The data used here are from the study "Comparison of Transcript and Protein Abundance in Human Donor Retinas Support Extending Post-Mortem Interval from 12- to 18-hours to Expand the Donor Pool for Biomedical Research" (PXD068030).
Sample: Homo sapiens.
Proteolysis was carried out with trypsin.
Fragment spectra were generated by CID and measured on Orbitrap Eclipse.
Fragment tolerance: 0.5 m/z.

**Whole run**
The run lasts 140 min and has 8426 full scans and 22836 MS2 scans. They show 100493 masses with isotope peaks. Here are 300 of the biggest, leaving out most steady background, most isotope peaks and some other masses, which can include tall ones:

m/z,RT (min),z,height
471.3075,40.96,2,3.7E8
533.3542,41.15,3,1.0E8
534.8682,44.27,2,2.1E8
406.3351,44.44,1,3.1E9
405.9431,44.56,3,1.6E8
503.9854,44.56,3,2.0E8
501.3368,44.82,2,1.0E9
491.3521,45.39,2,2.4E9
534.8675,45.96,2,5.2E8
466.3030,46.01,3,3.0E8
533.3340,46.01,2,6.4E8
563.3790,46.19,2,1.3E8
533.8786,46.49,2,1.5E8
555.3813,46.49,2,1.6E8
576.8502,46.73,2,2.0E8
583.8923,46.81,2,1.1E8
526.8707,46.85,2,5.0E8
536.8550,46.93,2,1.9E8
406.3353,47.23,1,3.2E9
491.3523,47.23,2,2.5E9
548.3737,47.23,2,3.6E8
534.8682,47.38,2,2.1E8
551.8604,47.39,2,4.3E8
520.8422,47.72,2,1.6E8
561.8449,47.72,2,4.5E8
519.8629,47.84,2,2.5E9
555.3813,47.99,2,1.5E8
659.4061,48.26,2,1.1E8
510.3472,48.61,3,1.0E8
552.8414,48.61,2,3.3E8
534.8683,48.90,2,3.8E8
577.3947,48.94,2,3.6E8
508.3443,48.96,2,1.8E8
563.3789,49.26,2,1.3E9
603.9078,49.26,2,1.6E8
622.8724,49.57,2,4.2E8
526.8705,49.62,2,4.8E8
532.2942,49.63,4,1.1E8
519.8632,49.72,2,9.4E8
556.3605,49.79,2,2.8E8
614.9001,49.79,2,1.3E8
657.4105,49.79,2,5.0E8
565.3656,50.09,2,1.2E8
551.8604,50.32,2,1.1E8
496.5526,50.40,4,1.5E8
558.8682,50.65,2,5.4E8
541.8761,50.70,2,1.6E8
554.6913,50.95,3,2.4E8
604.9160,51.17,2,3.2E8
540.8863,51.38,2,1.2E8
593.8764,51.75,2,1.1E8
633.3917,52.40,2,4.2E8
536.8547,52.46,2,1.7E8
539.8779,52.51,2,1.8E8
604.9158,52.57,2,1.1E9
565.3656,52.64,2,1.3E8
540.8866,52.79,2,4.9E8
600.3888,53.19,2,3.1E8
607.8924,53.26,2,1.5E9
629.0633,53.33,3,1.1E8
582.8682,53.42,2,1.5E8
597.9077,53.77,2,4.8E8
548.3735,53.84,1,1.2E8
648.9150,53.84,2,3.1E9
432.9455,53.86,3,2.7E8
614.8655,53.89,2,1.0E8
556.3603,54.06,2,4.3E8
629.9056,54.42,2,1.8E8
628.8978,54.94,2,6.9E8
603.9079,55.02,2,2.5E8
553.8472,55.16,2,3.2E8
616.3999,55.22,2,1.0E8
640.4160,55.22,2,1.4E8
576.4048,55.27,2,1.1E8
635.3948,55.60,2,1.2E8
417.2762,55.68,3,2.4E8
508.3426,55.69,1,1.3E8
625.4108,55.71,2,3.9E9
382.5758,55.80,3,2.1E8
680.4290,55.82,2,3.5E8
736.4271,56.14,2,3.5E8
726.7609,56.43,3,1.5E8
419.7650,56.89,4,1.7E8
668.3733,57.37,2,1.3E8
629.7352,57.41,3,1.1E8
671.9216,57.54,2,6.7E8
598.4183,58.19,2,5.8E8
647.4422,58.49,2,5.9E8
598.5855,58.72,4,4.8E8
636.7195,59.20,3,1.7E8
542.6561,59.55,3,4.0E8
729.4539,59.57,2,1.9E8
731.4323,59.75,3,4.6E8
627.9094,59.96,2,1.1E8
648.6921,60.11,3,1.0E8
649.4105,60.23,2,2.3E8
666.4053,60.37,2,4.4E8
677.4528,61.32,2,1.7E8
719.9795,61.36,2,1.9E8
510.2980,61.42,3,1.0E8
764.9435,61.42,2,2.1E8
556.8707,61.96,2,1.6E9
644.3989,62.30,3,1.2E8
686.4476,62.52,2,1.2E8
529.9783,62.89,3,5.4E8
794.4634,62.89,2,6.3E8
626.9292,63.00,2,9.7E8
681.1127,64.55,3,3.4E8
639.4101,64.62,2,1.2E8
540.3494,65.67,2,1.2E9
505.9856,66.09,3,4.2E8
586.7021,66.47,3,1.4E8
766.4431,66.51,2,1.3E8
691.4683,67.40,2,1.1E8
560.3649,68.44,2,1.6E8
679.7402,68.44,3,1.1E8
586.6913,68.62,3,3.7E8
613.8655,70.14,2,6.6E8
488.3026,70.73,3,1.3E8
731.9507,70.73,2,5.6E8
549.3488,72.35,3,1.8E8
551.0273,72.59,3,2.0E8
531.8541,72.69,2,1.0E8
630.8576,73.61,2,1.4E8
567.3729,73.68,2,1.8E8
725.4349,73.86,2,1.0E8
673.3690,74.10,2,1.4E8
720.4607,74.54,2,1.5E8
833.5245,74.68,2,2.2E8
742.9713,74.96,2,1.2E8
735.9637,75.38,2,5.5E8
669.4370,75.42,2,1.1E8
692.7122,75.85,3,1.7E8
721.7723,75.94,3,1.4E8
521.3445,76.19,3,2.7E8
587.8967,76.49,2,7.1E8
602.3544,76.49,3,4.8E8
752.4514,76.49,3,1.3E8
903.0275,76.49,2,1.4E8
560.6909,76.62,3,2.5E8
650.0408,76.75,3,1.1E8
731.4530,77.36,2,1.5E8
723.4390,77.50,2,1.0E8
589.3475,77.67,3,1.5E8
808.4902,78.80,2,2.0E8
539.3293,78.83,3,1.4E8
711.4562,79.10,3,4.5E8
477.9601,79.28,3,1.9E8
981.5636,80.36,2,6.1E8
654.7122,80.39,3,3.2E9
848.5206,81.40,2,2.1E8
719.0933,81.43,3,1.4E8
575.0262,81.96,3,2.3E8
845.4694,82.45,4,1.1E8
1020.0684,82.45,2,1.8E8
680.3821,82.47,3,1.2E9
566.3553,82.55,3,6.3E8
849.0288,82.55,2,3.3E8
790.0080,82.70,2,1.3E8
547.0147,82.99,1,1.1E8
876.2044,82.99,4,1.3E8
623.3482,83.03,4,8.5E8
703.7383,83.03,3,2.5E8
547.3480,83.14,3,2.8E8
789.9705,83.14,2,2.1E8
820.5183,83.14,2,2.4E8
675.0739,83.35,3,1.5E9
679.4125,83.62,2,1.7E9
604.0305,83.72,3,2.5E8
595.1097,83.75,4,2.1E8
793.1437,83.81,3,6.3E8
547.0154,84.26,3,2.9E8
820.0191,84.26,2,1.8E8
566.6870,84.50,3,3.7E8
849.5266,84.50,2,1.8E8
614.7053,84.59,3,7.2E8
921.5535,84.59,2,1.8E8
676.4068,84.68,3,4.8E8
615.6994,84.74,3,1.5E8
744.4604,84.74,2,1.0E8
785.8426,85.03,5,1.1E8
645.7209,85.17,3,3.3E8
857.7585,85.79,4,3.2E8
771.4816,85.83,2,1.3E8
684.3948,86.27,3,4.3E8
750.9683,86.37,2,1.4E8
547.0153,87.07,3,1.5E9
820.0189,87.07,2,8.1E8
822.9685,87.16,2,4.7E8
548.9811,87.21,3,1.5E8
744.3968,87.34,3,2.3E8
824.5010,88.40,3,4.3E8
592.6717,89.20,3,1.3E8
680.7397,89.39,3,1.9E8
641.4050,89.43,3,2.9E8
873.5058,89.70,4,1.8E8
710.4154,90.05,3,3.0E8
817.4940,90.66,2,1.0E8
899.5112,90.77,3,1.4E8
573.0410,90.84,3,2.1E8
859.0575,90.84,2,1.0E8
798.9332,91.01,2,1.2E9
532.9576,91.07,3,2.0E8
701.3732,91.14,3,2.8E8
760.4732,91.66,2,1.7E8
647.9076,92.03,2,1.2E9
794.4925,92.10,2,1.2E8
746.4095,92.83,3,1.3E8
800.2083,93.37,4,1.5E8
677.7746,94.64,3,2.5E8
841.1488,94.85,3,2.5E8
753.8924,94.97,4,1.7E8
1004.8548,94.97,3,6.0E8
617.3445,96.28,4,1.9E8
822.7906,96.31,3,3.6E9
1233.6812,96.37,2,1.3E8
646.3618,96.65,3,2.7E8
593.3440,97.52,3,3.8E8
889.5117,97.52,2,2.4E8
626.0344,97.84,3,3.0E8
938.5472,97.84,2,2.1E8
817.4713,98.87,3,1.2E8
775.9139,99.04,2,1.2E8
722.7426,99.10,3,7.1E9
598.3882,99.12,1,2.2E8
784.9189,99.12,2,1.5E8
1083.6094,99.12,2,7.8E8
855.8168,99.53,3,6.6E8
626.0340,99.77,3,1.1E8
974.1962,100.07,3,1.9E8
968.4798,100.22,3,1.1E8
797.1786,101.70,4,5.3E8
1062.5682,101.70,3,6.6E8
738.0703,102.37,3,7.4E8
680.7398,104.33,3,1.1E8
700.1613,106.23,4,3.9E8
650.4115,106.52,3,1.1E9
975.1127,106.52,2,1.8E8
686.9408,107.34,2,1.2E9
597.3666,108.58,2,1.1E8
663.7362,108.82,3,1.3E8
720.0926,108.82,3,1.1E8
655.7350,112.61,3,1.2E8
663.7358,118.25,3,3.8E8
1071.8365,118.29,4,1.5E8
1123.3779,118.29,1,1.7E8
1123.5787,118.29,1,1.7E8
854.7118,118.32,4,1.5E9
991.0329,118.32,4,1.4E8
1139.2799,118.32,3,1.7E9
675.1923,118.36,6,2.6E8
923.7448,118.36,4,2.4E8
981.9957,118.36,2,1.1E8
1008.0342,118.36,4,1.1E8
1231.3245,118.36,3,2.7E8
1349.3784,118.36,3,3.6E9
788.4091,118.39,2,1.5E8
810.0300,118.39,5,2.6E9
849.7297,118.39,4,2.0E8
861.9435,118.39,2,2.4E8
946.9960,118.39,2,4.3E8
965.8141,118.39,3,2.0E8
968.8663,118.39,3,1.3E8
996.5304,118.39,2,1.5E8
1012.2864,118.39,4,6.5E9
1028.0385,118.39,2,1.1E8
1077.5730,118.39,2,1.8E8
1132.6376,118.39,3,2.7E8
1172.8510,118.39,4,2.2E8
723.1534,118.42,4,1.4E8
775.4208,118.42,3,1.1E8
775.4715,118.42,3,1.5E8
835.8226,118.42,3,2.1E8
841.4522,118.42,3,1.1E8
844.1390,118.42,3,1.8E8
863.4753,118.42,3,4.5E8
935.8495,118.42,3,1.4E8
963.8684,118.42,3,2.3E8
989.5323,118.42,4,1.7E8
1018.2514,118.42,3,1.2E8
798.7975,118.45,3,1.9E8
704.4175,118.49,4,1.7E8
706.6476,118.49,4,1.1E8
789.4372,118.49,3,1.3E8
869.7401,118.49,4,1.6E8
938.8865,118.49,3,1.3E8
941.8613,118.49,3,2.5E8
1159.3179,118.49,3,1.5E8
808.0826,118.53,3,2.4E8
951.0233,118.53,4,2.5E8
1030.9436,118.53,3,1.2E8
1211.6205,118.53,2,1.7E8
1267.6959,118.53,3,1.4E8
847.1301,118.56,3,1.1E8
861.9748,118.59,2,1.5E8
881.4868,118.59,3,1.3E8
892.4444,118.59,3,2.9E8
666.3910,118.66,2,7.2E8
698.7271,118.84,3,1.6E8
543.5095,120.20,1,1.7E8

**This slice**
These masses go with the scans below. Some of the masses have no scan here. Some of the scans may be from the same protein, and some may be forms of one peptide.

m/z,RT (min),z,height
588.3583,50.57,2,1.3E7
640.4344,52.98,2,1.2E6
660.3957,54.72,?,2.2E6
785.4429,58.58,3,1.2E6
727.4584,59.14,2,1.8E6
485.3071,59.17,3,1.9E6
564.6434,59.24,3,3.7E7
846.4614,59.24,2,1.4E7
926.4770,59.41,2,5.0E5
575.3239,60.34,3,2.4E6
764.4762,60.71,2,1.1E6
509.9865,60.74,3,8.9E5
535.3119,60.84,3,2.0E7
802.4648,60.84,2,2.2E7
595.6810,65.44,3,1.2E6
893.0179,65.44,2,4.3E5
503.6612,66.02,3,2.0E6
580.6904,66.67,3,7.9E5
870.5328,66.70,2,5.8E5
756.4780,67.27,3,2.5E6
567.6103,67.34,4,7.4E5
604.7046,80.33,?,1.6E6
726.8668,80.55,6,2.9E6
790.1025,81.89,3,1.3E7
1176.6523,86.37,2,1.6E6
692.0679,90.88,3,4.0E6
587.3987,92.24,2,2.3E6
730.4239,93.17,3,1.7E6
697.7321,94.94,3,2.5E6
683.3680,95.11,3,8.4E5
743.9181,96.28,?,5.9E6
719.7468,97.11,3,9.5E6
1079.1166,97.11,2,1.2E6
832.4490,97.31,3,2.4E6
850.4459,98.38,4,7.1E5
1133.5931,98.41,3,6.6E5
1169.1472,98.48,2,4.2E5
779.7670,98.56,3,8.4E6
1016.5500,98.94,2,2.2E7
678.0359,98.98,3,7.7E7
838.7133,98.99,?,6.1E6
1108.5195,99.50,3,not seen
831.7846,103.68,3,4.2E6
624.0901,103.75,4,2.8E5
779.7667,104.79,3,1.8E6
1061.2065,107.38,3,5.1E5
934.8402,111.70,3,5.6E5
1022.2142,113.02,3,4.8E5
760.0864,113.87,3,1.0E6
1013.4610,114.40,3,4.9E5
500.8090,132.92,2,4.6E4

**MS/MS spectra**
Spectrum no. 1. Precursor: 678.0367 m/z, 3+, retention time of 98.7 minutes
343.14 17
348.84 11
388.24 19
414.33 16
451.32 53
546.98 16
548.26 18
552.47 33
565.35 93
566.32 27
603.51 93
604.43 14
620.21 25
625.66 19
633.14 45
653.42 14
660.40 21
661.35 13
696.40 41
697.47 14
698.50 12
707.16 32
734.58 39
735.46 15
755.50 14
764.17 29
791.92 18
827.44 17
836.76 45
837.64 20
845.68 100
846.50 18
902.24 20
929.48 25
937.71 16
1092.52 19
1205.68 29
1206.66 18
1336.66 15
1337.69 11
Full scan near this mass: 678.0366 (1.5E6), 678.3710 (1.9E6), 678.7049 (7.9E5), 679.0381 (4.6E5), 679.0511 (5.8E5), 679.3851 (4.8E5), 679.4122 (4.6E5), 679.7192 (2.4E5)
Shortlist: {"SAAIYNPVIYIMMNK(tmtpro)": "99%"}
Peak assignments: y1 at 451.32; y2 at 565.35; y3 at 696.40; y3++ at 348.84; y4 at 827.44; y4++ at 414.33; y6++ at 552.47; y9++ at 707.16; y10++ at 764.17; y11++ at 845.68; y12++ at 902.24; y13++ at 937.71; b4 at 343.14; b6 at 620.21; b9 at 929.48; b10 at 1092.52; b10++ at 546.98; b11 at 1205.68; b11++ at 603.51; b12 at 1336.66; b13++ at 734.58; y2-NH3 at 548.26; y2 13C at 566.32; y3 13C at 697.47; b11 13C at 1206.66; b12 13C at 1337.69

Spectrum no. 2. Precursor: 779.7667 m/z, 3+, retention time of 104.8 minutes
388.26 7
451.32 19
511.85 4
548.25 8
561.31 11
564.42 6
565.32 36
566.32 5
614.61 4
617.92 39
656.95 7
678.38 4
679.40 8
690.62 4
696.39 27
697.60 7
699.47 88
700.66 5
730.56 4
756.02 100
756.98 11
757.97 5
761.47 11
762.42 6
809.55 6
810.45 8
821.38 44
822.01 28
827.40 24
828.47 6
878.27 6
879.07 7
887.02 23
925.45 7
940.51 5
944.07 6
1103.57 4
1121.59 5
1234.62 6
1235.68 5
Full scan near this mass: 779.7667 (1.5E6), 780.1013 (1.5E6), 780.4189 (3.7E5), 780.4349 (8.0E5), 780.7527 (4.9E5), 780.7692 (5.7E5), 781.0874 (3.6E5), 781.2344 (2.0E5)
Compared with scan 1, the neutral mass is about 305.19 Da heavier. Recurring here: scan 1's y1, y2, y3 and y4. Moved by the same mass, divided by the ion's charge: that scan's b6 to 925.45, b9 to 1234.62, b10++ to 699.47, b11++ to 756.02, b13++ to 887.02.
Shortlist: {"(tmtpro)-SAAIYN(deam)PVIYIMMNK(tmtpro)": "95%"}
Peak assignments: y1 at 451.32; y2 at 565.32; y3 at 696.39; y4 at 827.40; y5 at 940.51; b5 at 810.45; b6 at 925.45; b7++ at 511.85; b8 at 1121.59; b8++ at 561.31; b9 at 1234.62; b9++ at 617.92; b10++ at 699.47; b11++ at 756.02; b12++ at 821.38; b13++ at 887.02; b14++ at 944.07; y2-NH3 at 548.25; y3-H2O at 678.38; y3-NH3 at 679.40; y2 13C at 566.32; y4 13C at 828.47; b9 13C at 1235.68

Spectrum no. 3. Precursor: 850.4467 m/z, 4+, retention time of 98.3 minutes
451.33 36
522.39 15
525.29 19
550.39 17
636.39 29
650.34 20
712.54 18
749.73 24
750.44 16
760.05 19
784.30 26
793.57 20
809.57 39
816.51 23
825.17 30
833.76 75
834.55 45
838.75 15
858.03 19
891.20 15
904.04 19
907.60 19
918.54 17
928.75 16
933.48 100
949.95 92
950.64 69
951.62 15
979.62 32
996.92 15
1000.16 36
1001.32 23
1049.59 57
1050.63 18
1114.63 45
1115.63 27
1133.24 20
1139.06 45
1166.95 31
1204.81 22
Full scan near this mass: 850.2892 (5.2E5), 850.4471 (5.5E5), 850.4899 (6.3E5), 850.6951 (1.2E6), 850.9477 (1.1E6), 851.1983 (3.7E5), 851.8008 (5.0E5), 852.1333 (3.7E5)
Shortlist: {"(tmtpro)-YLSWFLPTEGSVPPPLSSSPGGTSPSPPPR": "90%"}
Peak assignments: y6 at 650.34; y11 at 1049.59; y11++ at 525.29; y15++ at 712.54; y17++ at 809.57; y18++ at 858.03; y19++ at 907.60; y21++ at 979.62; b6 at 1114.63; b11++ at 793.57; b19-H2O++ at 1166.95; y11 13C at 1050.63; b6 13C at 1115.63

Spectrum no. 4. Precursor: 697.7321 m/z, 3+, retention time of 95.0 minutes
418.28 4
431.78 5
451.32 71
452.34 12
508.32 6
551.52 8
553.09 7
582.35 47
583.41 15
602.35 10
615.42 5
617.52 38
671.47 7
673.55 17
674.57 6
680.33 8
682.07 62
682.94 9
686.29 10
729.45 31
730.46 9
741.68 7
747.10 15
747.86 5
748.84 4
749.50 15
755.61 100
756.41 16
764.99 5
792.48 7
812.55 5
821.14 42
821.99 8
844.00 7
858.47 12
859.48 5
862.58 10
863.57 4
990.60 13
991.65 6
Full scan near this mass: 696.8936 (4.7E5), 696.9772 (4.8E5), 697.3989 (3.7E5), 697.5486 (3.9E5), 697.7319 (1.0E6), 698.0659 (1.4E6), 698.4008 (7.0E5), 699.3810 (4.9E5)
Shortlist: {"(tmtpro)-IALFLQNEEFMK(tmtpro)": "99%"}
Peak assignments: y1 at 451.32; y2 at 582.35; y3 at 729.45; y4 at 858.47; y6++ at 551.52; y7++ at 615.42; b1 at 418.28; b3 at 602.35; b4 at 749.50; b5 at 862.58; b6 at 990.60; b7++ at 553.09; b8++ at 617.52; b9++ at 682.07; b10++ at 755.61; b11++ at 821.14; y1 13C at 452.34; y2 13C at 583.41; y3 13C at 730.46; y4 13C at 859.48; b5 13C at 863.57; b6 13C at 991.65

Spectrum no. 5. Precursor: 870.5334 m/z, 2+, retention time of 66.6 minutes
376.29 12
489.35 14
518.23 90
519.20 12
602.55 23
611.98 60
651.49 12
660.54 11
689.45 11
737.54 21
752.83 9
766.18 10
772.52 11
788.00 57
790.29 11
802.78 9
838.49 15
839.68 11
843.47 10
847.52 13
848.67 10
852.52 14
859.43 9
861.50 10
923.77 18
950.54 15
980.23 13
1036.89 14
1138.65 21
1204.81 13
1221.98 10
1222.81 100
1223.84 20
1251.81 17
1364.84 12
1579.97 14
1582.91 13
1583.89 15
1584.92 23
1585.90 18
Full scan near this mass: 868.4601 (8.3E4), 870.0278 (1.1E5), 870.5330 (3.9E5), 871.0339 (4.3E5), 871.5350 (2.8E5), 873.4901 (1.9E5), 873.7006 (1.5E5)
Shortlist: {"(tmtpro)-AILSTK(tmtpro)PPGTF": "99%"}
Peak assignments: y5 at 518.23; y6 at 950.54; y8 at 1138.65; y9 at 1251.81; y10 at 1364.84; b1 at 376.29; b2 at 489.35; b3 at 602.55; b4 at 689.45; b6 at 1222.81; b6++ at 611.98; b7++ at 660.54; b9++ at 737.54; b10++ at 788.00; b5-H2O at 772.52; b6-H2O at 1204.81; precursor-H2O++ at 861.50; y5 13C at 519.20; b6 13C at 1223.84

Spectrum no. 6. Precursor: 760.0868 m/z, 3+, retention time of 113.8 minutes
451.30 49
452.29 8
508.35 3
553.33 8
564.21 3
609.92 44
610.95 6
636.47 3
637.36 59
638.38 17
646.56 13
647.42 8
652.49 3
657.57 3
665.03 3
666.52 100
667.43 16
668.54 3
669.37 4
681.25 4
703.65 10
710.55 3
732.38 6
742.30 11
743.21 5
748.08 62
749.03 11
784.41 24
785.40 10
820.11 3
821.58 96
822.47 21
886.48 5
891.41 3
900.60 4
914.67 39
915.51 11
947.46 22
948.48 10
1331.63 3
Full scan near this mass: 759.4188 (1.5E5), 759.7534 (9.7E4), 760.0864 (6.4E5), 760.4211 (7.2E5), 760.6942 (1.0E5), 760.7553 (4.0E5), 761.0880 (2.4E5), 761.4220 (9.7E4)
Shortlist: {"(tmtpro)-C(cam)SEPLVDLIYFWK(tmtpro)": "99%"}
Peak assignments: y1 at 451.30; y2 at 637.36; y3 at 784.41; y4 at 947.46; b3 at 681.25; b5 at 891.41; b7++ at 553.33; b8++ at 609.92; b9 at 1331.63; b9++ at 666.52; b10++ at 748.08; b11++ at 821.58; b12++ at 914.67; y9-H2O++ or y9-NH3++ at 742.30; y1 13C at 452.29; y2 13C at 638.38; y3 13C at 785.40; y4 13C at 948.48

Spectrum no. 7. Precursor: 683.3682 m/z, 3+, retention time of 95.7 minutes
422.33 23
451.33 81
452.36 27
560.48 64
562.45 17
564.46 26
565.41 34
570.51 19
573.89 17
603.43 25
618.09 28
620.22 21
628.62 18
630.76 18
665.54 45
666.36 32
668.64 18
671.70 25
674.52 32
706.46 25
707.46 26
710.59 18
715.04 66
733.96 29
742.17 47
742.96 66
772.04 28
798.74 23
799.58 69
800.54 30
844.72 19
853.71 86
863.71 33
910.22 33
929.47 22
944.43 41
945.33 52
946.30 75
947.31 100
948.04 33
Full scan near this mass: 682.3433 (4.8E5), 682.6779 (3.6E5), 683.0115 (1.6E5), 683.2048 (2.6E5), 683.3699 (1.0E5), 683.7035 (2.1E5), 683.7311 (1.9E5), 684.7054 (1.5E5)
Against scan 1, the neutral mass is about 15.99 Da heavier. The peaks in common include scan 1's b6, b9, y1 and y2. Shifted by that mass, divided by the ion's charge: scan 1's y4++ to 422.33, y6++ to 560.48, y9++ to 715.04, y10++ to 772.04, y11++ to 853.71.
Shortlist: {"SAAIYNPVIYIMM(ox)NK(tmtpro)": "70%", "SAAIYNPVIYIM(ox)MNK(tmtpro)": "25%"}
Localization is not certain.
Peak assignments, taking the likeliest candidate: y1 at 451.33; y2 at 565.41; y4++ at 422.33; y6++ at 560.48; y9++ at 715.04; y10++ at 772.04; y11++ at 853.71; y12++ at 910.22; y13++ at 945.33; b6 at 620.22; b9 at 929.47; b14++ at 799.58; b11++ or b6-NH3 at 603.43; y1 13C at 452.36

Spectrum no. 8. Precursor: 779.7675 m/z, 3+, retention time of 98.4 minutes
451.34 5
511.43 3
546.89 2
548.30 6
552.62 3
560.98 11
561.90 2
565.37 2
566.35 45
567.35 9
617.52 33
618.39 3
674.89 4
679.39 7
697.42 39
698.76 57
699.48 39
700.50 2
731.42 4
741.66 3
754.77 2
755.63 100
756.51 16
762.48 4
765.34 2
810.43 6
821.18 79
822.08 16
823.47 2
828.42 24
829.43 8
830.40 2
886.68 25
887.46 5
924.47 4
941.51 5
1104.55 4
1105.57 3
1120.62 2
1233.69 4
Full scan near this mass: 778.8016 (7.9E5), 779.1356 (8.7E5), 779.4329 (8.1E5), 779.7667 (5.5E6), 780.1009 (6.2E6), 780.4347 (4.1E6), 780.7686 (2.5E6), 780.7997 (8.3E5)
Same precursor as scan 2, but 6 min earlier. A modification may sit on another residue here, which would move the fragments between the two sites. The peaks in common include that scan's b7++, b8++, b9++, b11++, b12++, b13++ and y1.
Shortlist: {"(tmtpro)-SAAIYNPVIYIMMN(deam)K(tmtpro)": "99%"}
Peak assignments: y1 at 451.34; y2 at 566.35; y3 at 697.42; y4 at 828.42; y5 at 941.51; y6 at 1104.55; b7++ at 511.43; b8 at 1120.62; b8++ at 560.98; b9 at 1233.69; b9++ at 617.52; b10++ at 698.76; b11++ at 755.63; b12++ at 821.18; b13++ at 886.68; y2-H2O at 548.30; y3-H2O at 679.39; y2 13C at 567.35; y4 13C at 829.43; y6 13C at 1105.57

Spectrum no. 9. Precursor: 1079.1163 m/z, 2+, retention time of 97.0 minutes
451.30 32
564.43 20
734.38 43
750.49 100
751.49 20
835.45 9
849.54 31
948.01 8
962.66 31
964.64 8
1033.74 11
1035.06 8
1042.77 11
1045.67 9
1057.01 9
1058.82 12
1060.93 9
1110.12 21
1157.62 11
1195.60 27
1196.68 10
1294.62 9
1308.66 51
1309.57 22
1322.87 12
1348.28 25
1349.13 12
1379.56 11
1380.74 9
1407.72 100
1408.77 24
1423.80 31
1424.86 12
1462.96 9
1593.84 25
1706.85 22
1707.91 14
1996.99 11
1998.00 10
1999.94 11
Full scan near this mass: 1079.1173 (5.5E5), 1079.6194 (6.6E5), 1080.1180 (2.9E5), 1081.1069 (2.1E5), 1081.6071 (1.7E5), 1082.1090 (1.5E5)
Shortlist: {"(tmtpro)-SGGLDTSC(cam)ILVWLK(tmtpro)": "99%"}
Peak assignments: y1 at 451.30; y2 at 564.43; y3 at 750.49; y4 at 849.54; y5 at 962.66; y8 at 1322.87; y9 at 1423.80; b5 at 734.38; b6 at 835.45; b9 at 1195.60; b10 at 1308.66; b11 at 1407.72; b12 at 1593.84; b13 at 1706.85; y3 13C at 751.49; b9 13C at 1196.68; b10 13C at 1309.57; b11 13C at 1408.77; y9 13C at 1424.86; b13 13C at 1707.91

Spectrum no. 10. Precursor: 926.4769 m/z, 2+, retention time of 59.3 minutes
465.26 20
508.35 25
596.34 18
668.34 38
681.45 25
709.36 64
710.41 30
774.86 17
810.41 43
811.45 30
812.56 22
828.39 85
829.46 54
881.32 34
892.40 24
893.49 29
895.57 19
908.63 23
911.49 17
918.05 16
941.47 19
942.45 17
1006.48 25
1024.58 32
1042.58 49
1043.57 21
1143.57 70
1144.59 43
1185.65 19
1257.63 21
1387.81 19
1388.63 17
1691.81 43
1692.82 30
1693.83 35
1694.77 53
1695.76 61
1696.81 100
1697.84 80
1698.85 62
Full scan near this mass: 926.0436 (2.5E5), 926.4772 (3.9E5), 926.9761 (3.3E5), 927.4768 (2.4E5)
Shortlist: {"(tmtpro)-C(cam)MLTTIC(cam)C(cam)GK(tmtpro)": "99%"}
Peak assignments: y2 at 508.35; y3 at 668.34; y4 at 828.39; y5 at 941.47; y6 at 1042.58; y7 at 1143.57; y9 at 1387.81; b1 at 465.26; b2 at 596.34; b3 at 709.36; b4 at 810.41; b5 at 911.49; b6 at 1024.58; b5-H2O at 893.49; b6-H2O at 1006.48; a3 at 681.45; b3 13C at 710.41; y4 13C at 829.46; y6 13C at 1043.57; y7 13C at 1144.59; y9 13C at 1388.63

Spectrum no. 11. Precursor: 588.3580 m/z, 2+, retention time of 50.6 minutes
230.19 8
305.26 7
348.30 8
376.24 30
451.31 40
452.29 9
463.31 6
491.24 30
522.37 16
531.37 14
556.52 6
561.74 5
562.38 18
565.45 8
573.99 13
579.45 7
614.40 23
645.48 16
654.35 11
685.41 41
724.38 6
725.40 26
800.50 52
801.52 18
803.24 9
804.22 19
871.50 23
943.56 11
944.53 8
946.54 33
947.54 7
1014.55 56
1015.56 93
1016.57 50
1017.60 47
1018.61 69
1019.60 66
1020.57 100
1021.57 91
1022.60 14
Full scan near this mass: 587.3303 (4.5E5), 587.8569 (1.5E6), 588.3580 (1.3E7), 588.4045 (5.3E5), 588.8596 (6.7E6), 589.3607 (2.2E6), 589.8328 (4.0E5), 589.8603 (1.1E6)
Shortlist: no confident match

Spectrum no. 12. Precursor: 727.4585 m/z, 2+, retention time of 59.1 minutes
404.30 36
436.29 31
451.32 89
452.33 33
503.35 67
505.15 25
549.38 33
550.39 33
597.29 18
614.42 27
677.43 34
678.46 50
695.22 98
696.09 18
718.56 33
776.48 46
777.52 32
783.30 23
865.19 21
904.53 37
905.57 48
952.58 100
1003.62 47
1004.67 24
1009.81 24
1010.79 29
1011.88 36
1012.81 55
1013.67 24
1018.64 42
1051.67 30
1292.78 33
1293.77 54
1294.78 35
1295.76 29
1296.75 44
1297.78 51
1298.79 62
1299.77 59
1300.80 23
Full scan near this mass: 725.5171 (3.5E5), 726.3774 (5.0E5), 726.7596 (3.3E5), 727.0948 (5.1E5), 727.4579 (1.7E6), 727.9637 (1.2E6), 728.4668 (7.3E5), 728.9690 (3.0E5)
Shortlist: {"(tmtpro)-MLGAVQVK(tmtpro)": "99%"}
Peak assignments: y1 at 451.32; y3 at 678.46; y4 at 777.52; y6 at 905.57; y7 at 1018.64; b1 at 436.29; b2 at 549.38; b4 at 677.43; b5 at 776.48; b6 at 904.53; b7 at 1003.62; precursor-H2O++ at 718.56; y1 13C at 452.33; b7 13C at 1004.67

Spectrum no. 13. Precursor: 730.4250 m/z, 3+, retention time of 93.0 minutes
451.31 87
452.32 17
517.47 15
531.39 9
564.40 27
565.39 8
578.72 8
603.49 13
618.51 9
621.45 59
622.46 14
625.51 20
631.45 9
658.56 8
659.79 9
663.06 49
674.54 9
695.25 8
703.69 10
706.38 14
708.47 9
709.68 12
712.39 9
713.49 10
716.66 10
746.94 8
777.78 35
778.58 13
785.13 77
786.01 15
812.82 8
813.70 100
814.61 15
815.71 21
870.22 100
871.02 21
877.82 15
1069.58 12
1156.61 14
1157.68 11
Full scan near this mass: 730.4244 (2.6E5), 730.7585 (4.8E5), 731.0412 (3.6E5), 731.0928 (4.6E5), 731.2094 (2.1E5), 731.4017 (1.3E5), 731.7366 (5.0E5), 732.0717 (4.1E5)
Shortlist: {"(tmtpro)-ILPDYYSPAMLGLK(tmtpro)": "90%"}
Peak assignments: y1 at 451.31; y2 at 564.40; y3 at 621.45; y7++ at 517.47; b2 at 531.39; b6 at 1069.58; b7 at 1156.61; b7++ at 578.72; b9++ at 663.06; b11++ at 785.13; b12++ at 813.70; b13++ at 870.22; y3-H2O at 603.49; b8-H2O++ at 618.51; y1 13C at 452.32; y2 13C at 565.39; y3 13C at 622.46; b7 13C at 1157.68

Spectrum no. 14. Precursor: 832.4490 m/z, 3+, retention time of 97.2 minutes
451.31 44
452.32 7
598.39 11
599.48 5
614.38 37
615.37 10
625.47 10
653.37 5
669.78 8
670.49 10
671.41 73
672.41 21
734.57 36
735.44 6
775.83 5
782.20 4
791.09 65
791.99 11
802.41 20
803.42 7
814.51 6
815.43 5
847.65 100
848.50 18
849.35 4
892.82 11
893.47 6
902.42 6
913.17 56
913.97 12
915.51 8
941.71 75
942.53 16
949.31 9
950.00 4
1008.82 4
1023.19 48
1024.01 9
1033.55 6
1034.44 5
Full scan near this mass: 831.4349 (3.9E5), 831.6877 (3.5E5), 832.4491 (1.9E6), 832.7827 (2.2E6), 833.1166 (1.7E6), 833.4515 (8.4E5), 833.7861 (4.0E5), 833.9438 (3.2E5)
Shortlist: {"(tmtpro)-QQLNNMSFAEIIMGYK(tmtpro)": "90%"}
Peak assignments: y1 at 451.31; y2 at 614.38; y3 at 671.41; y4 at 802.41; y5 at 915.51; b6 at 1033.55; b9++ at 669.78; b10++ at 734.57; b11++ at 791.09; b12++ at 847.65; b13++ at 913.17; b14++ at 941.71; b15++ at 1023.19; y3-H2O at 653.37; b8-H2O++ at 625.47; y1 13C at 452.32; y2 13C at 615.37; y3 13C at 672.41; y4 13C at 803.42

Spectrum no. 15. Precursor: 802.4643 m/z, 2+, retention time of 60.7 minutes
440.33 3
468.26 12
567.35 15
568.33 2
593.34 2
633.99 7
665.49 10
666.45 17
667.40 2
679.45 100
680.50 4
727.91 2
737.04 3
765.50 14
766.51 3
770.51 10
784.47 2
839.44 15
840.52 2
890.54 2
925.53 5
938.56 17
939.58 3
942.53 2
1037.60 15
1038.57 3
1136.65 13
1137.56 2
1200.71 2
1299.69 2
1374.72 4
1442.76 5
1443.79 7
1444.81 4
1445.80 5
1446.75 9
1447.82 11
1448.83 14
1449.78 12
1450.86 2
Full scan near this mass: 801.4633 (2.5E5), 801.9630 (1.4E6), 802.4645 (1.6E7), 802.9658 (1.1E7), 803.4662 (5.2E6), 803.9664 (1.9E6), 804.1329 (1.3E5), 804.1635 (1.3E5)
Shortlist: {"(tmtpro)-YVVVC(cam)K(tmtpro)PM": "98%"}
Peak assignments: y3 at 679.45; y4 at 839.44; y5 at 938.56; y6 at 1037.60; y7 at 1136.65; b1 at 468.26; b2 at 567.35; b3 at 666.45; b4 at 765.50; b5 at 925.53; b7++ at 727.91; a1 at 440.33; b2 13C at 568.33; b3 13C at 667.40; y3 13C at 680.50; b4 13C at 766.51; y4 13C at 840.52; y5 13C at 939.58; y6 13C at 1038.57; y7 13C at 1137.56

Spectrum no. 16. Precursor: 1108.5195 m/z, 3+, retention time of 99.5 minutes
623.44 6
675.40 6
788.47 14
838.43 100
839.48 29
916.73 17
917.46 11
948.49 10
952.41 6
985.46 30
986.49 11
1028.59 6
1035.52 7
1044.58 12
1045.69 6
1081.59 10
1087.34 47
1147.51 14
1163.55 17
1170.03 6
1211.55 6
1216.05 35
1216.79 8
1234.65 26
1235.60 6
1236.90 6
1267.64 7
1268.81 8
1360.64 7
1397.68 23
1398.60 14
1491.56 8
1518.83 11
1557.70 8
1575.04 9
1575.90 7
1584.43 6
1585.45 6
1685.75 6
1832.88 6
Shortlist: {"(tmtpro)-IEQLC(cam)SGAAYC(cam)QFMDM(ox)LFPGC(cam)VHLR": "90%", "(tmtpro)-IEQLC(cam)SGAAYC(cam)QFM(ox)DMLFPGC(cam)VHLR": "5%"}
Localization is not certain.
Peak assignments, taking the likeliest candidate: y7 at 838.43; y8 at 985.46; y10++ at 623.44; y11 at 1360.64; y12 at 1491.56; y21++ at 1268.81; b3 at 675.40; b4 at 788.47; b5 at 948.49; b6 at 1035.52; b8 at 1163.55; b9 at 1234.65; b10 at 1397.68; b11 at 1557.70; b12 at 1685.75; b13 at 1832.88; b13++ at 916.73; b17++ at 1170.03; b23++ at 1518.83; b24++ at 1575.04; y7 13C at 839.48; y8 13C at 986.49; b9 13C at 1235.60; b10 13C at 1398.60

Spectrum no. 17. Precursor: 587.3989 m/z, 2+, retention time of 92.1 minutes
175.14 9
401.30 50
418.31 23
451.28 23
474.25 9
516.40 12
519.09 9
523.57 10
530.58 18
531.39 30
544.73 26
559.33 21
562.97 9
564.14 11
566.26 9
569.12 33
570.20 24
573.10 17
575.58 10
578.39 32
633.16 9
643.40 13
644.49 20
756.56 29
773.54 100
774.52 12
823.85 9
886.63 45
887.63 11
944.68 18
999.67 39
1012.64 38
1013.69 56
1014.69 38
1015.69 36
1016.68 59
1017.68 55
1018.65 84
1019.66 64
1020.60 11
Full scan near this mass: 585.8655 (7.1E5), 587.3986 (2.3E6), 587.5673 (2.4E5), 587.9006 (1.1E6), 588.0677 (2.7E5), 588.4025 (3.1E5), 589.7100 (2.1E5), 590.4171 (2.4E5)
Shortlist: {"(tmtpro)-LLIELIR": "80%", "(tmtpro)-LLIELLR": "20%"}
These differ only by I and L, which have the same mass.
Peak assignments, taking the likeliest candidate: y1 at 175.14; y3 at 401.30; y5 at 643.40; y6 at 756.56; b1 at 418.31; b2 at 531.39; b3 at 644.49; b4 at 773.54; b5 at 886.63; b6 at 999.67; precursor-H2O++ at 578.39; b4 13C at 774.52; b5 13C at 887.63

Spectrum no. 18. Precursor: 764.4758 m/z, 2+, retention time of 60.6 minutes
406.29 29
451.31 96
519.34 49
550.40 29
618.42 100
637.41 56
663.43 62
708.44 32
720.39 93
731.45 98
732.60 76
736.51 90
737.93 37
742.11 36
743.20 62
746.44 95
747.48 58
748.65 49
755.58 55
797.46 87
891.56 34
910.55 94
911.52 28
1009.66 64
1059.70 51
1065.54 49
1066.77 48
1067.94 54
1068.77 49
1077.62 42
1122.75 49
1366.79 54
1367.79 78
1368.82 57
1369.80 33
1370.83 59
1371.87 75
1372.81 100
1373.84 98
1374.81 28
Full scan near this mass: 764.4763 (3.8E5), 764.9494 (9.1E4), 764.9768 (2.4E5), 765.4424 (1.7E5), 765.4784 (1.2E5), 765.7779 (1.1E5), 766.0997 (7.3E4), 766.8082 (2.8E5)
Shortlist: {"(tmtpro)-TLVLC(cam)SVK(tmtpro)": "99%"}
Peak assignments: y1 at 451.31; y2 at 550.40; y3 at 637.41; y4 at 797.46; y5 at 910.55; y6 at 1009.66; y7 at 1122.75; b1 at 406.29; b2 at 519.34; b3 at 618.42; b4 at 731.45; b5 at 891.56; b7 at 1077.62; precursor-H2O++ at 755.58; y5 13C at 911.52

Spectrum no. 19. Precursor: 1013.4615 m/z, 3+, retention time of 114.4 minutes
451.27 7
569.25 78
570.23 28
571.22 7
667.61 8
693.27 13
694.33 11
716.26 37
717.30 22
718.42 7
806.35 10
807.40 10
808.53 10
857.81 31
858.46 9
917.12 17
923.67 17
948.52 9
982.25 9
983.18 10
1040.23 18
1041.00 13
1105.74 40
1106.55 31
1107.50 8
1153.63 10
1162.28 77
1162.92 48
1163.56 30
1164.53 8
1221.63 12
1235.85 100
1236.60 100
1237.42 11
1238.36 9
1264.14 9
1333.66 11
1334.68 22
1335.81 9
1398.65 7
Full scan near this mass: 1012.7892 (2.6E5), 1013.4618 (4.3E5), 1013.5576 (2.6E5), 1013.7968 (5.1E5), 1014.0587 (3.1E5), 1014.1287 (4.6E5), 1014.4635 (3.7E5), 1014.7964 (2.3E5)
Relative to scan 16, the neutral mass is about 285.17 Da lighter. Recurring here: scan 16's b5, b8 and b13++.
Shortlist: {"(tmtpro)-IEQLC(cam)SGAAYC(cam)QFMDMLFPGC(cam)VH": "60%"}
Peak assignments: y5 at 569.25; y6 at 716.26; b5 at 948.52; b8 at 1163.56; b13++ at 917.12; b14++ at 982.25; b15++ at 1040.23; b16++ at 1105.74; b17++ at 1162.28; b18++ at 1235.85; y5 13C at 570.23; y6 13C at 717.30; b8 13C at 1164.53

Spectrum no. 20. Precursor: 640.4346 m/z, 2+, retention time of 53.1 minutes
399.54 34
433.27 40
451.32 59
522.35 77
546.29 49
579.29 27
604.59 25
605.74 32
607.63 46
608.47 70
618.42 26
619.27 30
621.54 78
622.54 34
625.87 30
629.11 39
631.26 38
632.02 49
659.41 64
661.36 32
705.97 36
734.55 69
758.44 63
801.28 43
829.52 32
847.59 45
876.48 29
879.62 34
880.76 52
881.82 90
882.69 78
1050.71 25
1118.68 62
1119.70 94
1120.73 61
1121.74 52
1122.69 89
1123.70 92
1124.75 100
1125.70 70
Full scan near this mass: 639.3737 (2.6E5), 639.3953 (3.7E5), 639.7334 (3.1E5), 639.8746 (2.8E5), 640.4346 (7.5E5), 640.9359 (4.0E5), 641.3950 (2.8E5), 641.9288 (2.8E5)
Shortlist: {"(tmtpro)-AGILIGK(tmtpro)": "40%", "(tmtpro)-AGLIIGK(tmtpro)": "40%", "(tmtpro)-AGLLLGK(tmtpro)": "10%"}
These differ only by I and L, which have the same mass.
Peak assignments, taking the likeliest candidate: y1 at 451.32; y3 at 621.54; y4 at 734.55; y5 at 847.59; b2 at 433.27; b3 at 546.29; b4 at 659.41; b6 at 829.52; precursor-H2O++ at 631.26; y3 13C at 622.54

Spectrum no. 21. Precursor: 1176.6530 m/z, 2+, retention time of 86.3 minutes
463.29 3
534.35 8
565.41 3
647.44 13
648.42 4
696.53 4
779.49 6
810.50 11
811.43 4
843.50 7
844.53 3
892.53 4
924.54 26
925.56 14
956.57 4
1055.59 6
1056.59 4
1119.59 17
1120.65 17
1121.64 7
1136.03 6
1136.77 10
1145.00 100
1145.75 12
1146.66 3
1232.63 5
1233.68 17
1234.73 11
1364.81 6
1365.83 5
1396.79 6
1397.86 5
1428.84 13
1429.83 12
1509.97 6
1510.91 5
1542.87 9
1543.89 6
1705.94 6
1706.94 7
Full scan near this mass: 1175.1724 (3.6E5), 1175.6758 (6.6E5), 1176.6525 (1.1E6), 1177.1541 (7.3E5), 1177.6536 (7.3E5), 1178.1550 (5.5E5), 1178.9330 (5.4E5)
Compared with scan 8, the neutral mass is about 15.01 Da heavier. Recurring here: scan 8's b8 and b9. Moved by the same mass: scan 8's y4 to 843.50, y5 to 956.57, y6 to 1119.59.
Shortlist: {"(tmtpro)-SAAIYNPVIYIM(ox)MNK(tmtpro)": "80%", "(tmtpro)-SAAIYNPVIYIMM(ox)NK(tmtpro)": "20%"}
Localization is not certain.
Peak assignments, taking the likeliest candidate: y2 at 565.41; y3 at 696.53; y4 at 843.50; y5 at 956.57; y6 at 1119.59; y7 at 1232.63; y9 at 1428.84; y10 at 1542.87; y11 at 1705.94; b2 at 463.29; b3 at 534.35; b4 at 647.44; b5 at 810.50; b6 at 924.54; b8 at 1120.65; b9 at 1233.68; b10 at 1396.79; b11 at 1509.97; b4 13C at 648.42; b5 13C at 811.43; y4 13C at 844.53; b6 13C at 925.56; b8 13C at 1121.64; b9 13C at 1234.73; b10 13C at 1397.86; y9 13C at 1429.83; b11 13C at 1510.91; y10 13C at 1543.89; y11 13C at 1706.94

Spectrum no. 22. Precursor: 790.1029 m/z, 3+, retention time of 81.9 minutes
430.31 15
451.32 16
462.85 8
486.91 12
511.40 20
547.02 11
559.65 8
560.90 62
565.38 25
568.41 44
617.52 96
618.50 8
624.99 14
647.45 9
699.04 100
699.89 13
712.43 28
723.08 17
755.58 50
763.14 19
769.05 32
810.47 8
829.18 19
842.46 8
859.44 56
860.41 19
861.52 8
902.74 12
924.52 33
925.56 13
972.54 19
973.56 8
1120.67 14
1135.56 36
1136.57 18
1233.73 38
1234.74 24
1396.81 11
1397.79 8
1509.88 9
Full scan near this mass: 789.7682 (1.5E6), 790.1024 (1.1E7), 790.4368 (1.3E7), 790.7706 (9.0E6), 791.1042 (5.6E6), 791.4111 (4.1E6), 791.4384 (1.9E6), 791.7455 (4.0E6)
Relative to scan 1, this peptide measures about 336.20 Da heavier. The peaks in common include scan 1's y1 and y2. Shifted by that mass, divided by the ion's charge: scan 1's b13++ to 902.74.
Shortlist: {"(tmtpro)-SAAIYNPVIYIM(ox)M(ox)NK(tmtpro)": "99%"}
Peak assignments: y1 at 451.32; y2 at 565.38; y3 at 712.43; y4 at 859.44; y4++ at 430.31; y5 at 972.54; y5++ at 486.91; y6 at 1135.56; y6++ at 568.41; y7++ at 624.99; y9++ at 723.08; b4 at 647.45; b5 at 810.47; b6 at 924.52; b6++ at 462.85; b7++ at 511.40; b8 at 1120.67; b8++ at 560.90; b9 at 1233.73; b9++ at 617.52; b10 at 1396.81; b10++ at 699.04; b11 at 1509.88; b11++ at 755.58; b12++ at 829.18; b13++ at 902.74; y4-NH3 at 842.46; y4 13C at 860.41; b6 13C at 925.56; y5 13C at 973.56; y6 13C at 1136.57; b9 13C at 1234.74; b10 13C at 1397.79

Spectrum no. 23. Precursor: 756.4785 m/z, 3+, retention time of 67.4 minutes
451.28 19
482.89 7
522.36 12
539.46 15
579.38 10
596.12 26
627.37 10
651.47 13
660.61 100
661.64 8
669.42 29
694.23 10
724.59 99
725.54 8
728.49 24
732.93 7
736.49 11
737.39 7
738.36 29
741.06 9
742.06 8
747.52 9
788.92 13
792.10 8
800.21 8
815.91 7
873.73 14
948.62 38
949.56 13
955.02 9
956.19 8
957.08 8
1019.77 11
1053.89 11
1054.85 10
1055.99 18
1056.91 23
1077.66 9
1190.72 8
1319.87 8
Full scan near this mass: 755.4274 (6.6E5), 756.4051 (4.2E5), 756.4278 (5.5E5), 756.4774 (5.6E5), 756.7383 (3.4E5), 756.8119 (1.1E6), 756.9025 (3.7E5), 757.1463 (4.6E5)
Shortlist: {"(tmtpro)-K(tmtpro)NLLLEPSLEAK(tmtpro)": "99%"}
Peak assignments: y1 at 451.28; y2 at 522.36; y3 at 651.47; y6 at 948.62; y8 at 1190.72; b3++ at 482.89; b6 at 1319.87; b6++ at 660.61; b10++ at 873.73; y4-NH3 at 747.52; b9-H2O++ at 800.21; y7++ or b4++ at 539.46; y8++ or b5++ at 596.12; y7 or b4 at 1077.66; y6 13C at 949.56

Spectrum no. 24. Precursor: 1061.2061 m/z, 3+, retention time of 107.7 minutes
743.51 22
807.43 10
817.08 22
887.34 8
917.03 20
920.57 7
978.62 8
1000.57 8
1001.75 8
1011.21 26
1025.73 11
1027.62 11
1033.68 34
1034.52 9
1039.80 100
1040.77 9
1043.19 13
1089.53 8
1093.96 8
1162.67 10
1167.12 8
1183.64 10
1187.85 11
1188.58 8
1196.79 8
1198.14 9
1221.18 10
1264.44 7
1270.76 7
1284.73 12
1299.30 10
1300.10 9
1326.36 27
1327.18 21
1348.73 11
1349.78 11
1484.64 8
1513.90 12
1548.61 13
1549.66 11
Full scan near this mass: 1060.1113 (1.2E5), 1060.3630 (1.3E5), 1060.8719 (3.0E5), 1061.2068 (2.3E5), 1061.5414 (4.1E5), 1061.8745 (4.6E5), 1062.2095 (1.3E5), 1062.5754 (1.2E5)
Shortlist: {"(tmtpro)-ILYLLNQGEHFGTTEATEAFFAM(ox)TR as its M+1 isotope": "90%"}
Peak assignments: y9 at 1089.53; y14 at 1548.61; y16++ at 917.03; b4 at 807.43; b5 at 920.57; b7 at 1162.67; b9 at 1348.73; b10++ at 743.51; b11++ at 817.08; b15++ at 1011.21; b20++ at 1270.76; b9 13C at 1349.78; y14 13C at 1549.66

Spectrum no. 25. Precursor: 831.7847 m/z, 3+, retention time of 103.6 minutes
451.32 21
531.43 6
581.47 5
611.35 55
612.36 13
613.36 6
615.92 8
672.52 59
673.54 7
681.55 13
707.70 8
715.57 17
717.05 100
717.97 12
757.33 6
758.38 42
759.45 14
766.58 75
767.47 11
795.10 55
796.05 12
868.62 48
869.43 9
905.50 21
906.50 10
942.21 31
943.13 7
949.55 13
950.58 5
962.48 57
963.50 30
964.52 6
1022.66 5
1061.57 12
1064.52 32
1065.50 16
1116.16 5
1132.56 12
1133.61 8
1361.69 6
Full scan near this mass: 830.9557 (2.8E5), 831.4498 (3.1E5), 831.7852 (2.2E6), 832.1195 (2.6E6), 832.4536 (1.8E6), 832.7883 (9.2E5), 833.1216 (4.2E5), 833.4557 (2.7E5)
Shortlist: {"(tmtpro)-MSIAELDPSIAVGFFC(cam)K(tmtpro)": "99%"}
Peak assignments: y1 at 451.32; y2 at 611.35; y3 at 758.38; y4 at 905.50; y5 at 962.48; y6 at 1061.57; y6++ at 531.43; y7 at 1132.56; y10++ at 715.57; b6 at 949.55; b7 at 1064.52; b8++ at 581.47; b10 at 1361.69; b10++ at 681.55; b11++ at 717.05; b12++ at 766.58; b13++ at 795.10; b14++ at 868.62; b15++ at 942.21; b9-H2O++ at 615.92; b10-H2O++ at 672.52; b12-H2O++ at 757.33; y2 13C at 612.36; y3 13C at 759.45; y4 13C at 906.50; b6 13C at 950.58; y5 13C at 963.50; b7 13C at 1065.50; y7 13C at 1133.61

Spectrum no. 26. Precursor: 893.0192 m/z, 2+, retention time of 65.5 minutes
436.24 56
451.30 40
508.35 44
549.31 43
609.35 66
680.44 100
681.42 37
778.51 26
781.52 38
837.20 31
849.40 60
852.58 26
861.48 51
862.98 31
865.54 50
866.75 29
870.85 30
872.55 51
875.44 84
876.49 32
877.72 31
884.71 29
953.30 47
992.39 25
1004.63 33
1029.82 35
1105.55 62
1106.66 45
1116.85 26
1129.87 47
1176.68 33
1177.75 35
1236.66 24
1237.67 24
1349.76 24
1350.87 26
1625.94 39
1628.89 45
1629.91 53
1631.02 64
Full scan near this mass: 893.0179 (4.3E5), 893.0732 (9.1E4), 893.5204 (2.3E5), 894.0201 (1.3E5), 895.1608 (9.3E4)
Shortlist: {"(tmtpro)-MIMTNPIATGK(tmtpro)": "99%"}
Peak assignments: y1 at 451.30; y2 at 508.35; y3 at 609.35; y4 at 680.44; y7 at 1004.63; y8 at 1105.55; y9 at 1236.66; y10 at 1349.76; b1 at 436.24; b2 at 549.31; b4 at 781.52; b6 at 992.39; b8 at 1176.68; precursor-NH3++ at 884.71; y4 13C at 681.42; y8 13C at 1106.66; y9 13C at 1237.67

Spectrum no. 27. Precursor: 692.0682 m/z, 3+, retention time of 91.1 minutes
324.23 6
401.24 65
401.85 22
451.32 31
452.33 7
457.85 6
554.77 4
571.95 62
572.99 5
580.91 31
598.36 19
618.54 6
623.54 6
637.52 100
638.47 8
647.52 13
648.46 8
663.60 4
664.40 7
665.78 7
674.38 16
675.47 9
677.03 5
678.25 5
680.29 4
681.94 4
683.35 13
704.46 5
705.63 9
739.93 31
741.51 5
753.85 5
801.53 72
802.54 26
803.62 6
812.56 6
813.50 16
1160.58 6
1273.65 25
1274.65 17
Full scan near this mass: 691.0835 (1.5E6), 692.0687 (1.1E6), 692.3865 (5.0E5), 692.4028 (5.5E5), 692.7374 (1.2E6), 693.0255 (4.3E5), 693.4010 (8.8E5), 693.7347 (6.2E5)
Shortlist: {"(tmtpro)-FDFPVSYLPGPVK(tmtpro)": "99%"}
Peak assignments: y1 at 451.32; y3 at 647.52; y3++ at 324.23; y4 at 704.46; y5 at 801.53; y5++ at 401.24; y6++ at 457.85; b1 at 452.33; b7 at 1160.58; b7++ at 580.91; b8 at 1273.65; b8++ at 637.52; y9-H2O++ at 623.54; b7-H2O++ at 571.95; b9-H2O++ at 677.03; b10-H2O++ at 705.63; b11-H2O++ at 753.85; y5 13C at 802.54; b8 13C at 1274.65

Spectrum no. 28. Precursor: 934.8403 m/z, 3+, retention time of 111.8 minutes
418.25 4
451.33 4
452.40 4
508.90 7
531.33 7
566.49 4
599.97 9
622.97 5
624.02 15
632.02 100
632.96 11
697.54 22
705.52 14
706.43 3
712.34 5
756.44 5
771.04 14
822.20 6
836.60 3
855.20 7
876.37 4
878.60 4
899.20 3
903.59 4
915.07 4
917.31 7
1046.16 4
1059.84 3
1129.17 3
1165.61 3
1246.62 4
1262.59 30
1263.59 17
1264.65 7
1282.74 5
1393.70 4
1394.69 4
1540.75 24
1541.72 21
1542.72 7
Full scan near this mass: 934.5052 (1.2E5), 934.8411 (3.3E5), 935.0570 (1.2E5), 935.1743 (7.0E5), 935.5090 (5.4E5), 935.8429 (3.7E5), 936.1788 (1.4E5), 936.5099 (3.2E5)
Shortlist: {"(tmtpro)-ILPQFLDDFFPPQDIM(ox)NK(tmtpro)": "99%"}
Peak assignments: y1 at 451.33; y3 at 712.34; y7 at 1165.61; y8 at 1262.59; y8++ at 632.02; y9++ at 705.52; y11++ at 836.60; b1 at 418.25; b2 at 531.33; b4 at 756.44; b5 at 903.59; b8 at 1246.62; b8++ at 624.02; b9 at 1393.70; b9++ at 697.54; b10 at 1540.75; b10++ at 771.04; b15++ at 1046.16; y8 13C at 1263.59; b9 13C at 1394.69; b10 13C at 1541.72

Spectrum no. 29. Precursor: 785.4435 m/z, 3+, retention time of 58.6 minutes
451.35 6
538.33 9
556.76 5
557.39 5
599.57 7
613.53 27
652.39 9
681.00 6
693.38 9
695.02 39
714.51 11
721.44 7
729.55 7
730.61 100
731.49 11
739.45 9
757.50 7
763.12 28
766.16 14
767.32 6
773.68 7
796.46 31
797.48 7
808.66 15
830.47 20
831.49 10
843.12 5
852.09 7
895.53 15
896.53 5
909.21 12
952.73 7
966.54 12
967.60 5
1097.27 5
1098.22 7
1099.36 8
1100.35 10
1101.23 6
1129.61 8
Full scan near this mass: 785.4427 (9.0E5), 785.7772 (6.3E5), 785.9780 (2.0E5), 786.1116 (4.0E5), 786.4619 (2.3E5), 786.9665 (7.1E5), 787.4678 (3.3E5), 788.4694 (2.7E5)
Shortlist: {"(tmtpro)-AVAFHPAGGLYAVGSNSK(tmtpro)": "99%"}
Peak assignments: y1 at 451.35; y2 at 538.33; y3 at 652.39; y4 at 739.45; y5 at 796.46; y6 at 895.53; y7 at 966.54; y8 at 1129.61; y12++ at 714.51; y13++ at 763.12; b4 at 693.38; b5 at 830.47; b9++ at 556.76; b10++ at 613.53; b11++ at 695.02; b12++ at 730.61; b14++ at 808.66; b15++ at 852.09; b16++ at 909.21; b17++ at 952.73; b15-H2O++ at 843.12; y5 13C at 797.48; y6 13C at 896.53; y7 13C at 967.60

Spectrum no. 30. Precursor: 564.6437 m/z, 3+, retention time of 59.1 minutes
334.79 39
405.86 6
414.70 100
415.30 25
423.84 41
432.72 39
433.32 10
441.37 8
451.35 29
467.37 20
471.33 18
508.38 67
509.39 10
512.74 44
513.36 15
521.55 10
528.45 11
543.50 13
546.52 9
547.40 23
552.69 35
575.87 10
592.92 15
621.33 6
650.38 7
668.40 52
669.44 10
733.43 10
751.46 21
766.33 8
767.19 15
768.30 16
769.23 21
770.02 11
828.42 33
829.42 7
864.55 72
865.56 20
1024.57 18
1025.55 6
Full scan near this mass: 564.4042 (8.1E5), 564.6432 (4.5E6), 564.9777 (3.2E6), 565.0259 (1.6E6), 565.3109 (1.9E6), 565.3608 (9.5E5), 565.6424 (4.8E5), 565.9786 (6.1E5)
Compared with scan 10, the neutral mass is about 160.03 Da lighter. Shared peaks include scan 10's y2, y3 and y4. Shifted by that mass: that scan's b5 to 751.46 (b4 here), b6 to 864.55 (b5 here).
Shortlist: {"(tmtpro)-MLTTIC(cam)C(cam)GK(tmtpro)": "99%"}
Peak assignments: y1 at 451.35; y2 at 508.38; y3 at 668.40; y3++ at 334.79; y4 at 828.42; y4++ at 414.70; y5++ at 471.33; b4 at 751.46; b5 at 864.55; b5++ at 432.72; b6 at 1024.57; b6++ at 512.74; b7++ at 592.92; b8++ at 621.33; y4-H2O++ at 405.86; b4-H2O at 733.43; b5-H2O++ at 423.84; y2 13C at 509.39; y3 13C at 669.44; y4 13C at 829.42; b5 13C at 865.56

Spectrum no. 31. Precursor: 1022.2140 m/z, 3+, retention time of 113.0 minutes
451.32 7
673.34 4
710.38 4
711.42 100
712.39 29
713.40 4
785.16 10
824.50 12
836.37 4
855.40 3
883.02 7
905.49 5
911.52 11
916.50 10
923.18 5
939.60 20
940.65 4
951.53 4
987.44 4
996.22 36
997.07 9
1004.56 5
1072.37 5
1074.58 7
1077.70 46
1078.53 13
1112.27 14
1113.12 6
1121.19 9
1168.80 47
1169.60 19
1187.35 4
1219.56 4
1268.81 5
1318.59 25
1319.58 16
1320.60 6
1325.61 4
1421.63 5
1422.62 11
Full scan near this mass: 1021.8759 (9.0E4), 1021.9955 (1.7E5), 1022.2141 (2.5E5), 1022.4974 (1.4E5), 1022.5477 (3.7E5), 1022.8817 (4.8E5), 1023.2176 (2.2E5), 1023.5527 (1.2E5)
Shortlist: {"(tmtpro)-MTDGTYVFVPYDALLYSLPYK(tmtpro)": "90%"}
Peak assignments: y1 at 451.32; y3 at 711.42; y4 at 824.50; y5 at 911.52; y6 at 1074.58; b7 at 1072.37; b8 at 1219.56; b9 at 1318.59; b13++ at 883.02; b14++ at 939.60; b15++ at 996.22; b16++ at 1077.70; b17++ at 1121.19; b17-H2O++ at 1112.27; b18-H2O++ at 1168.80; y3 13C at 712.39; b9 13C at 1319.58

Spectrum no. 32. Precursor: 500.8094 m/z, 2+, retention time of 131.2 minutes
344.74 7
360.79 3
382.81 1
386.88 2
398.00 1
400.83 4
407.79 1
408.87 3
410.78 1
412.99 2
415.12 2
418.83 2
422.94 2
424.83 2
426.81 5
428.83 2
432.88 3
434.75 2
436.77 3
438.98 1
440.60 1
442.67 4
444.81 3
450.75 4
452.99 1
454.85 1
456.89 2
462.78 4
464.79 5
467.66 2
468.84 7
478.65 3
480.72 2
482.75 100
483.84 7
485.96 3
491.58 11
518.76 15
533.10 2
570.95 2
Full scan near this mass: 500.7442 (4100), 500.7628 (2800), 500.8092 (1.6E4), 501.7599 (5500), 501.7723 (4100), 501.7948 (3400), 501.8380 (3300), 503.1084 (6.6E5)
Shortlist: no peptide assigned

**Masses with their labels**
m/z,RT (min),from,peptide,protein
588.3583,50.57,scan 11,no label,-
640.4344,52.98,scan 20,(tmtpro)-AGILIGK(tmtpro) (I or L uncertain),HSPA14 (or a close relative)
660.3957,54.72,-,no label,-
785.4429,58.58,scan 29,(tmtpro)-AVAFHPAGGLYAVGSNSK(tmtpro),WDR47
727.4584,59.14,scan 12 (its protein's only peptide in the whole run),(tmtpro)-MLGAVQVK(tmtpro),STXBP6 (rests on one peptide)
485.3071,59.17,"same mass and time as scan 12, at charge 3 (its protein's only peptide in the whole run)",(tmtpro)-MLGAVQVK(tmtpro),STXBP6 (rests on one peptide)
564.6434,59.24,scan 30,(tmtpro)-MLTTIC(cam)C(cam)GK(tmtpro),RHO
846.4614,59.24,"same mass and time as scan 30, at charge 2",(tmtpro)-MLTTIC(cam)C(cam)GK(tmtpro),RHO
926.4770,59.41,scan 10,(tmtpro)-C(cam)MLTTIC(cam)C(cam)GK(tmtpro),RHO
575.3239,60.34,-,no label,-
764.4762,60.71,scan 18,(tmtpro)-TLVLC(cam)SVK(tmtpro),TMT1A
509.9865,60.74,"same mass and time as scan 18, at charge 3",(tmtpro)-TLVLC(cam)SVK(tmtpro),TMT1A
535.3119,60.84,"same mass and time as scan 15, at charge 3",(tmtpro)-YVVVC(cam)K(tmtpro)PM,RHO
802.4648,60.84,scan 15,(tmtpro)-YVVVC(cam)K(tmtpro)PM,RHO
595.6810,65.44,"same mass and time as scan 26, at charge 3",(tmtpro)-MIMTNPIATGK(tmtpro),LMCD1
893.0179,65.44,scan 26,(tmtpro)-MIMTNPIATGK(tmtpro),LMCD1
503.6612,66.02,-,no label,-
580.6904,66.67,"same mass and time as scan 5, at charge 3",(tmtpro)-AILSTK(tmtpro)PPGTF,STAT3
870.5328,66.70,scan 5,(tmtpro)-AILSTK(tmtpro)PPGTF,STAT3
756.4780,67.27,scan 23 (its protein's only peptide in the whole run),(tmtpro)-K(tmtpro)NLLLEPSLEAK(tmtpro),VPS37A (rests on one peptide)
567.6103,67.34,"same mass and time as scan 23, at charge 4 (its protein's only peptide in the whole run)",(tmtpro)-K(tmtpro)NLLLEPSLEAK(tmtpro),VPS37A (rests on one peptide)
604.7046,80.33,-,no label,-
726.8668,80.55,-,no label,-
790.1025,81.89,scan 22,(tmtpro)-SAAIYNPVIYIM(ox)M(ox)NK(tmtpro),RHO
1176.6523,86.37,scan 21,(tmtpro)-SAAIYNPVIYIM(ox)MNK(tmtpro) (site uncertain),RHO
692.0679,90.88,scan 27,(tmtpro)-FDFPVSYLPGPVK(tmtpro),SMPD4
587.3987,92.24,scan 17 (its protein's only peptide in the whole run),(tmtpro)-LLIELIR (I or L uncertain),BRPF3 (or a close relative) (rests on one peptide)
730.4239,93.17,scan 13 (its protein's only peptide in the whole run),(tmtpro)-ILPDYYSPAMLGLK(tmtpro),GRTP1 (rests on one peptide)
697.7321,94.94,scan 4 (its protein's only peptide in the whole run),(tmtpro)-IALFLQNEEFMK(tmtpro),CUEDC1 (rests on one peptide)
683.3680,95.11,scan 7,SAAIYNPVIYIMM(ox)NK(tmtpro) (site uncertain),RHO
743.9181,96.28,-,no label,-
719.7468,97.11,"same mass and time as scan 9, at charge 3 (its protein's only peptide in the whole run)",(tmtpro)-SGGLDTSC(cam)ILVWLK(tmtpro),ASS1 (rests on one peptide)
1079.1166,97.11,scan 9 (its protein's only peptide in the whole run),(tmtpro)-SGGLDTSC(cam)ILVWLK(tmtpro),ASS1 (rests on one peptide)
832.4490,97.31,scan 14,(tmtpro)-QQLNNMSFAEIIMGYK(tmtpro),STAT3
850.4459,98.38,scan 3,(tmtpro)-YLSWFLPTEGSVPPPLSSSPGGTSPSPPPR,SMPD4
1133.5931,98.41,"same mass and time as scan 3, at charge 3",(tmtpro)-YLSWFLPTEGSVPPPLSSSPGGTSPSPPPR,SMPD4
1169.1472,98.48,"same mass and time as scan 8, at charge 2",(tmtpro)-SAAIYNPVIYIMMN(deam)K(tmtpro),RHO
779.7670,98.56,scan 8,(tmtpro)-SAAIYNPVIYIMMN(deam)K(tmtpro),RHO
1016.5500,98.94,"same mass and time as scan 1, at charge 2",SAAIYNPVIYIMMNK(tmtpro),RHO
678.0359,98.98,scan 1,SAAIYNPVIYIMMNK(tmtpro),RHO
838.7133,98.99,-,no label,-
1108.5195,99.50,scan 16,(tmtpro)-IEQLC(cam)SGAAYC(cam)QFMDM(ox)LFPGC(cam)VHLR (site uncertain),MAPRE3
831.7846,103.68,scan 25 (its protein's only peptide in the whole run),(tmtpro)-MSIAELDPSIAVGFFC(cam)K(tmtpro),ATG4B (rests on one peptide)
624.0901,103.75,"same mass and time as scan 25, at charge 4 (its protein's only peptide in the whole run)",(tmtpro)-MSIAELDPSIAVGFFC(cam)K(tmtpro),ATG4B (rests on one peptide)
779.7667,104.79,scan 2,(tmtpro)-SAAIYN(deam)PVIYIMMNK(tmtpro),RHO
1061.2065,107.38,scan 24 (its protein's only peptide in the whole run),(tmtpro)-ILYLLNQGEHFGTTEATEAFFAM(ox)TR as its M+1 isotope,COPG2 (rests on one peptide)
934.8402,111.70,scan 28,(tmtpro)-ILPQFLDDFFPPQDIM(ox)NK(tmtpro),HTT
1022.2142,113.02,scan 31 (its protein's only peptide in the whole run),(tmtpro)-MTDGTYVFVPYDALLYSLPYK(tmtpro),GUCY2F (rests on one peptide)
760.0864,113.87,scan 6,(tmtpro)-C(cam)SEPLVDLIYFWK(tmtpro),LMCD1
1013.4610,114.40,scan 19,(tmtpro)-IEQLC(cam)SGAAYC(cam)QFMDMLFPGC(cam)VH (uncertain),"MAPRE3, if the peptide is right"
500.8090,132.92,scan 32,no label,-

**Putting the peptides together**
- Scans 1, 2, 7, 8, 10, 15, 21, 22 and 30: 4 peptides of Rhodopsin (RHO, P08100). These scans cover residues 136-143, 297-311 and 316-325 of its 348 residues.
- Scans 3 and 27: 2 peptides of Sphingomyelin phosphodiesterase 4 (SMPD4, Q9NXE4). These scans cover residues 146-158 and 230-259 of its 866 residues.
- Scans 5 and 14: 2 peptides of Signal transducer and activator of transcription 3 (STAT3, P40763). These scans cover residues 596-606 and 643-658 of its 770 residues.
- Scans 6 and 26: 2 peptides of LIM and cysteine-rich domains protein 1 (LMCD1, Q9NZU5). These scans cover residues 99-109 and 278-290 of its 365 residues.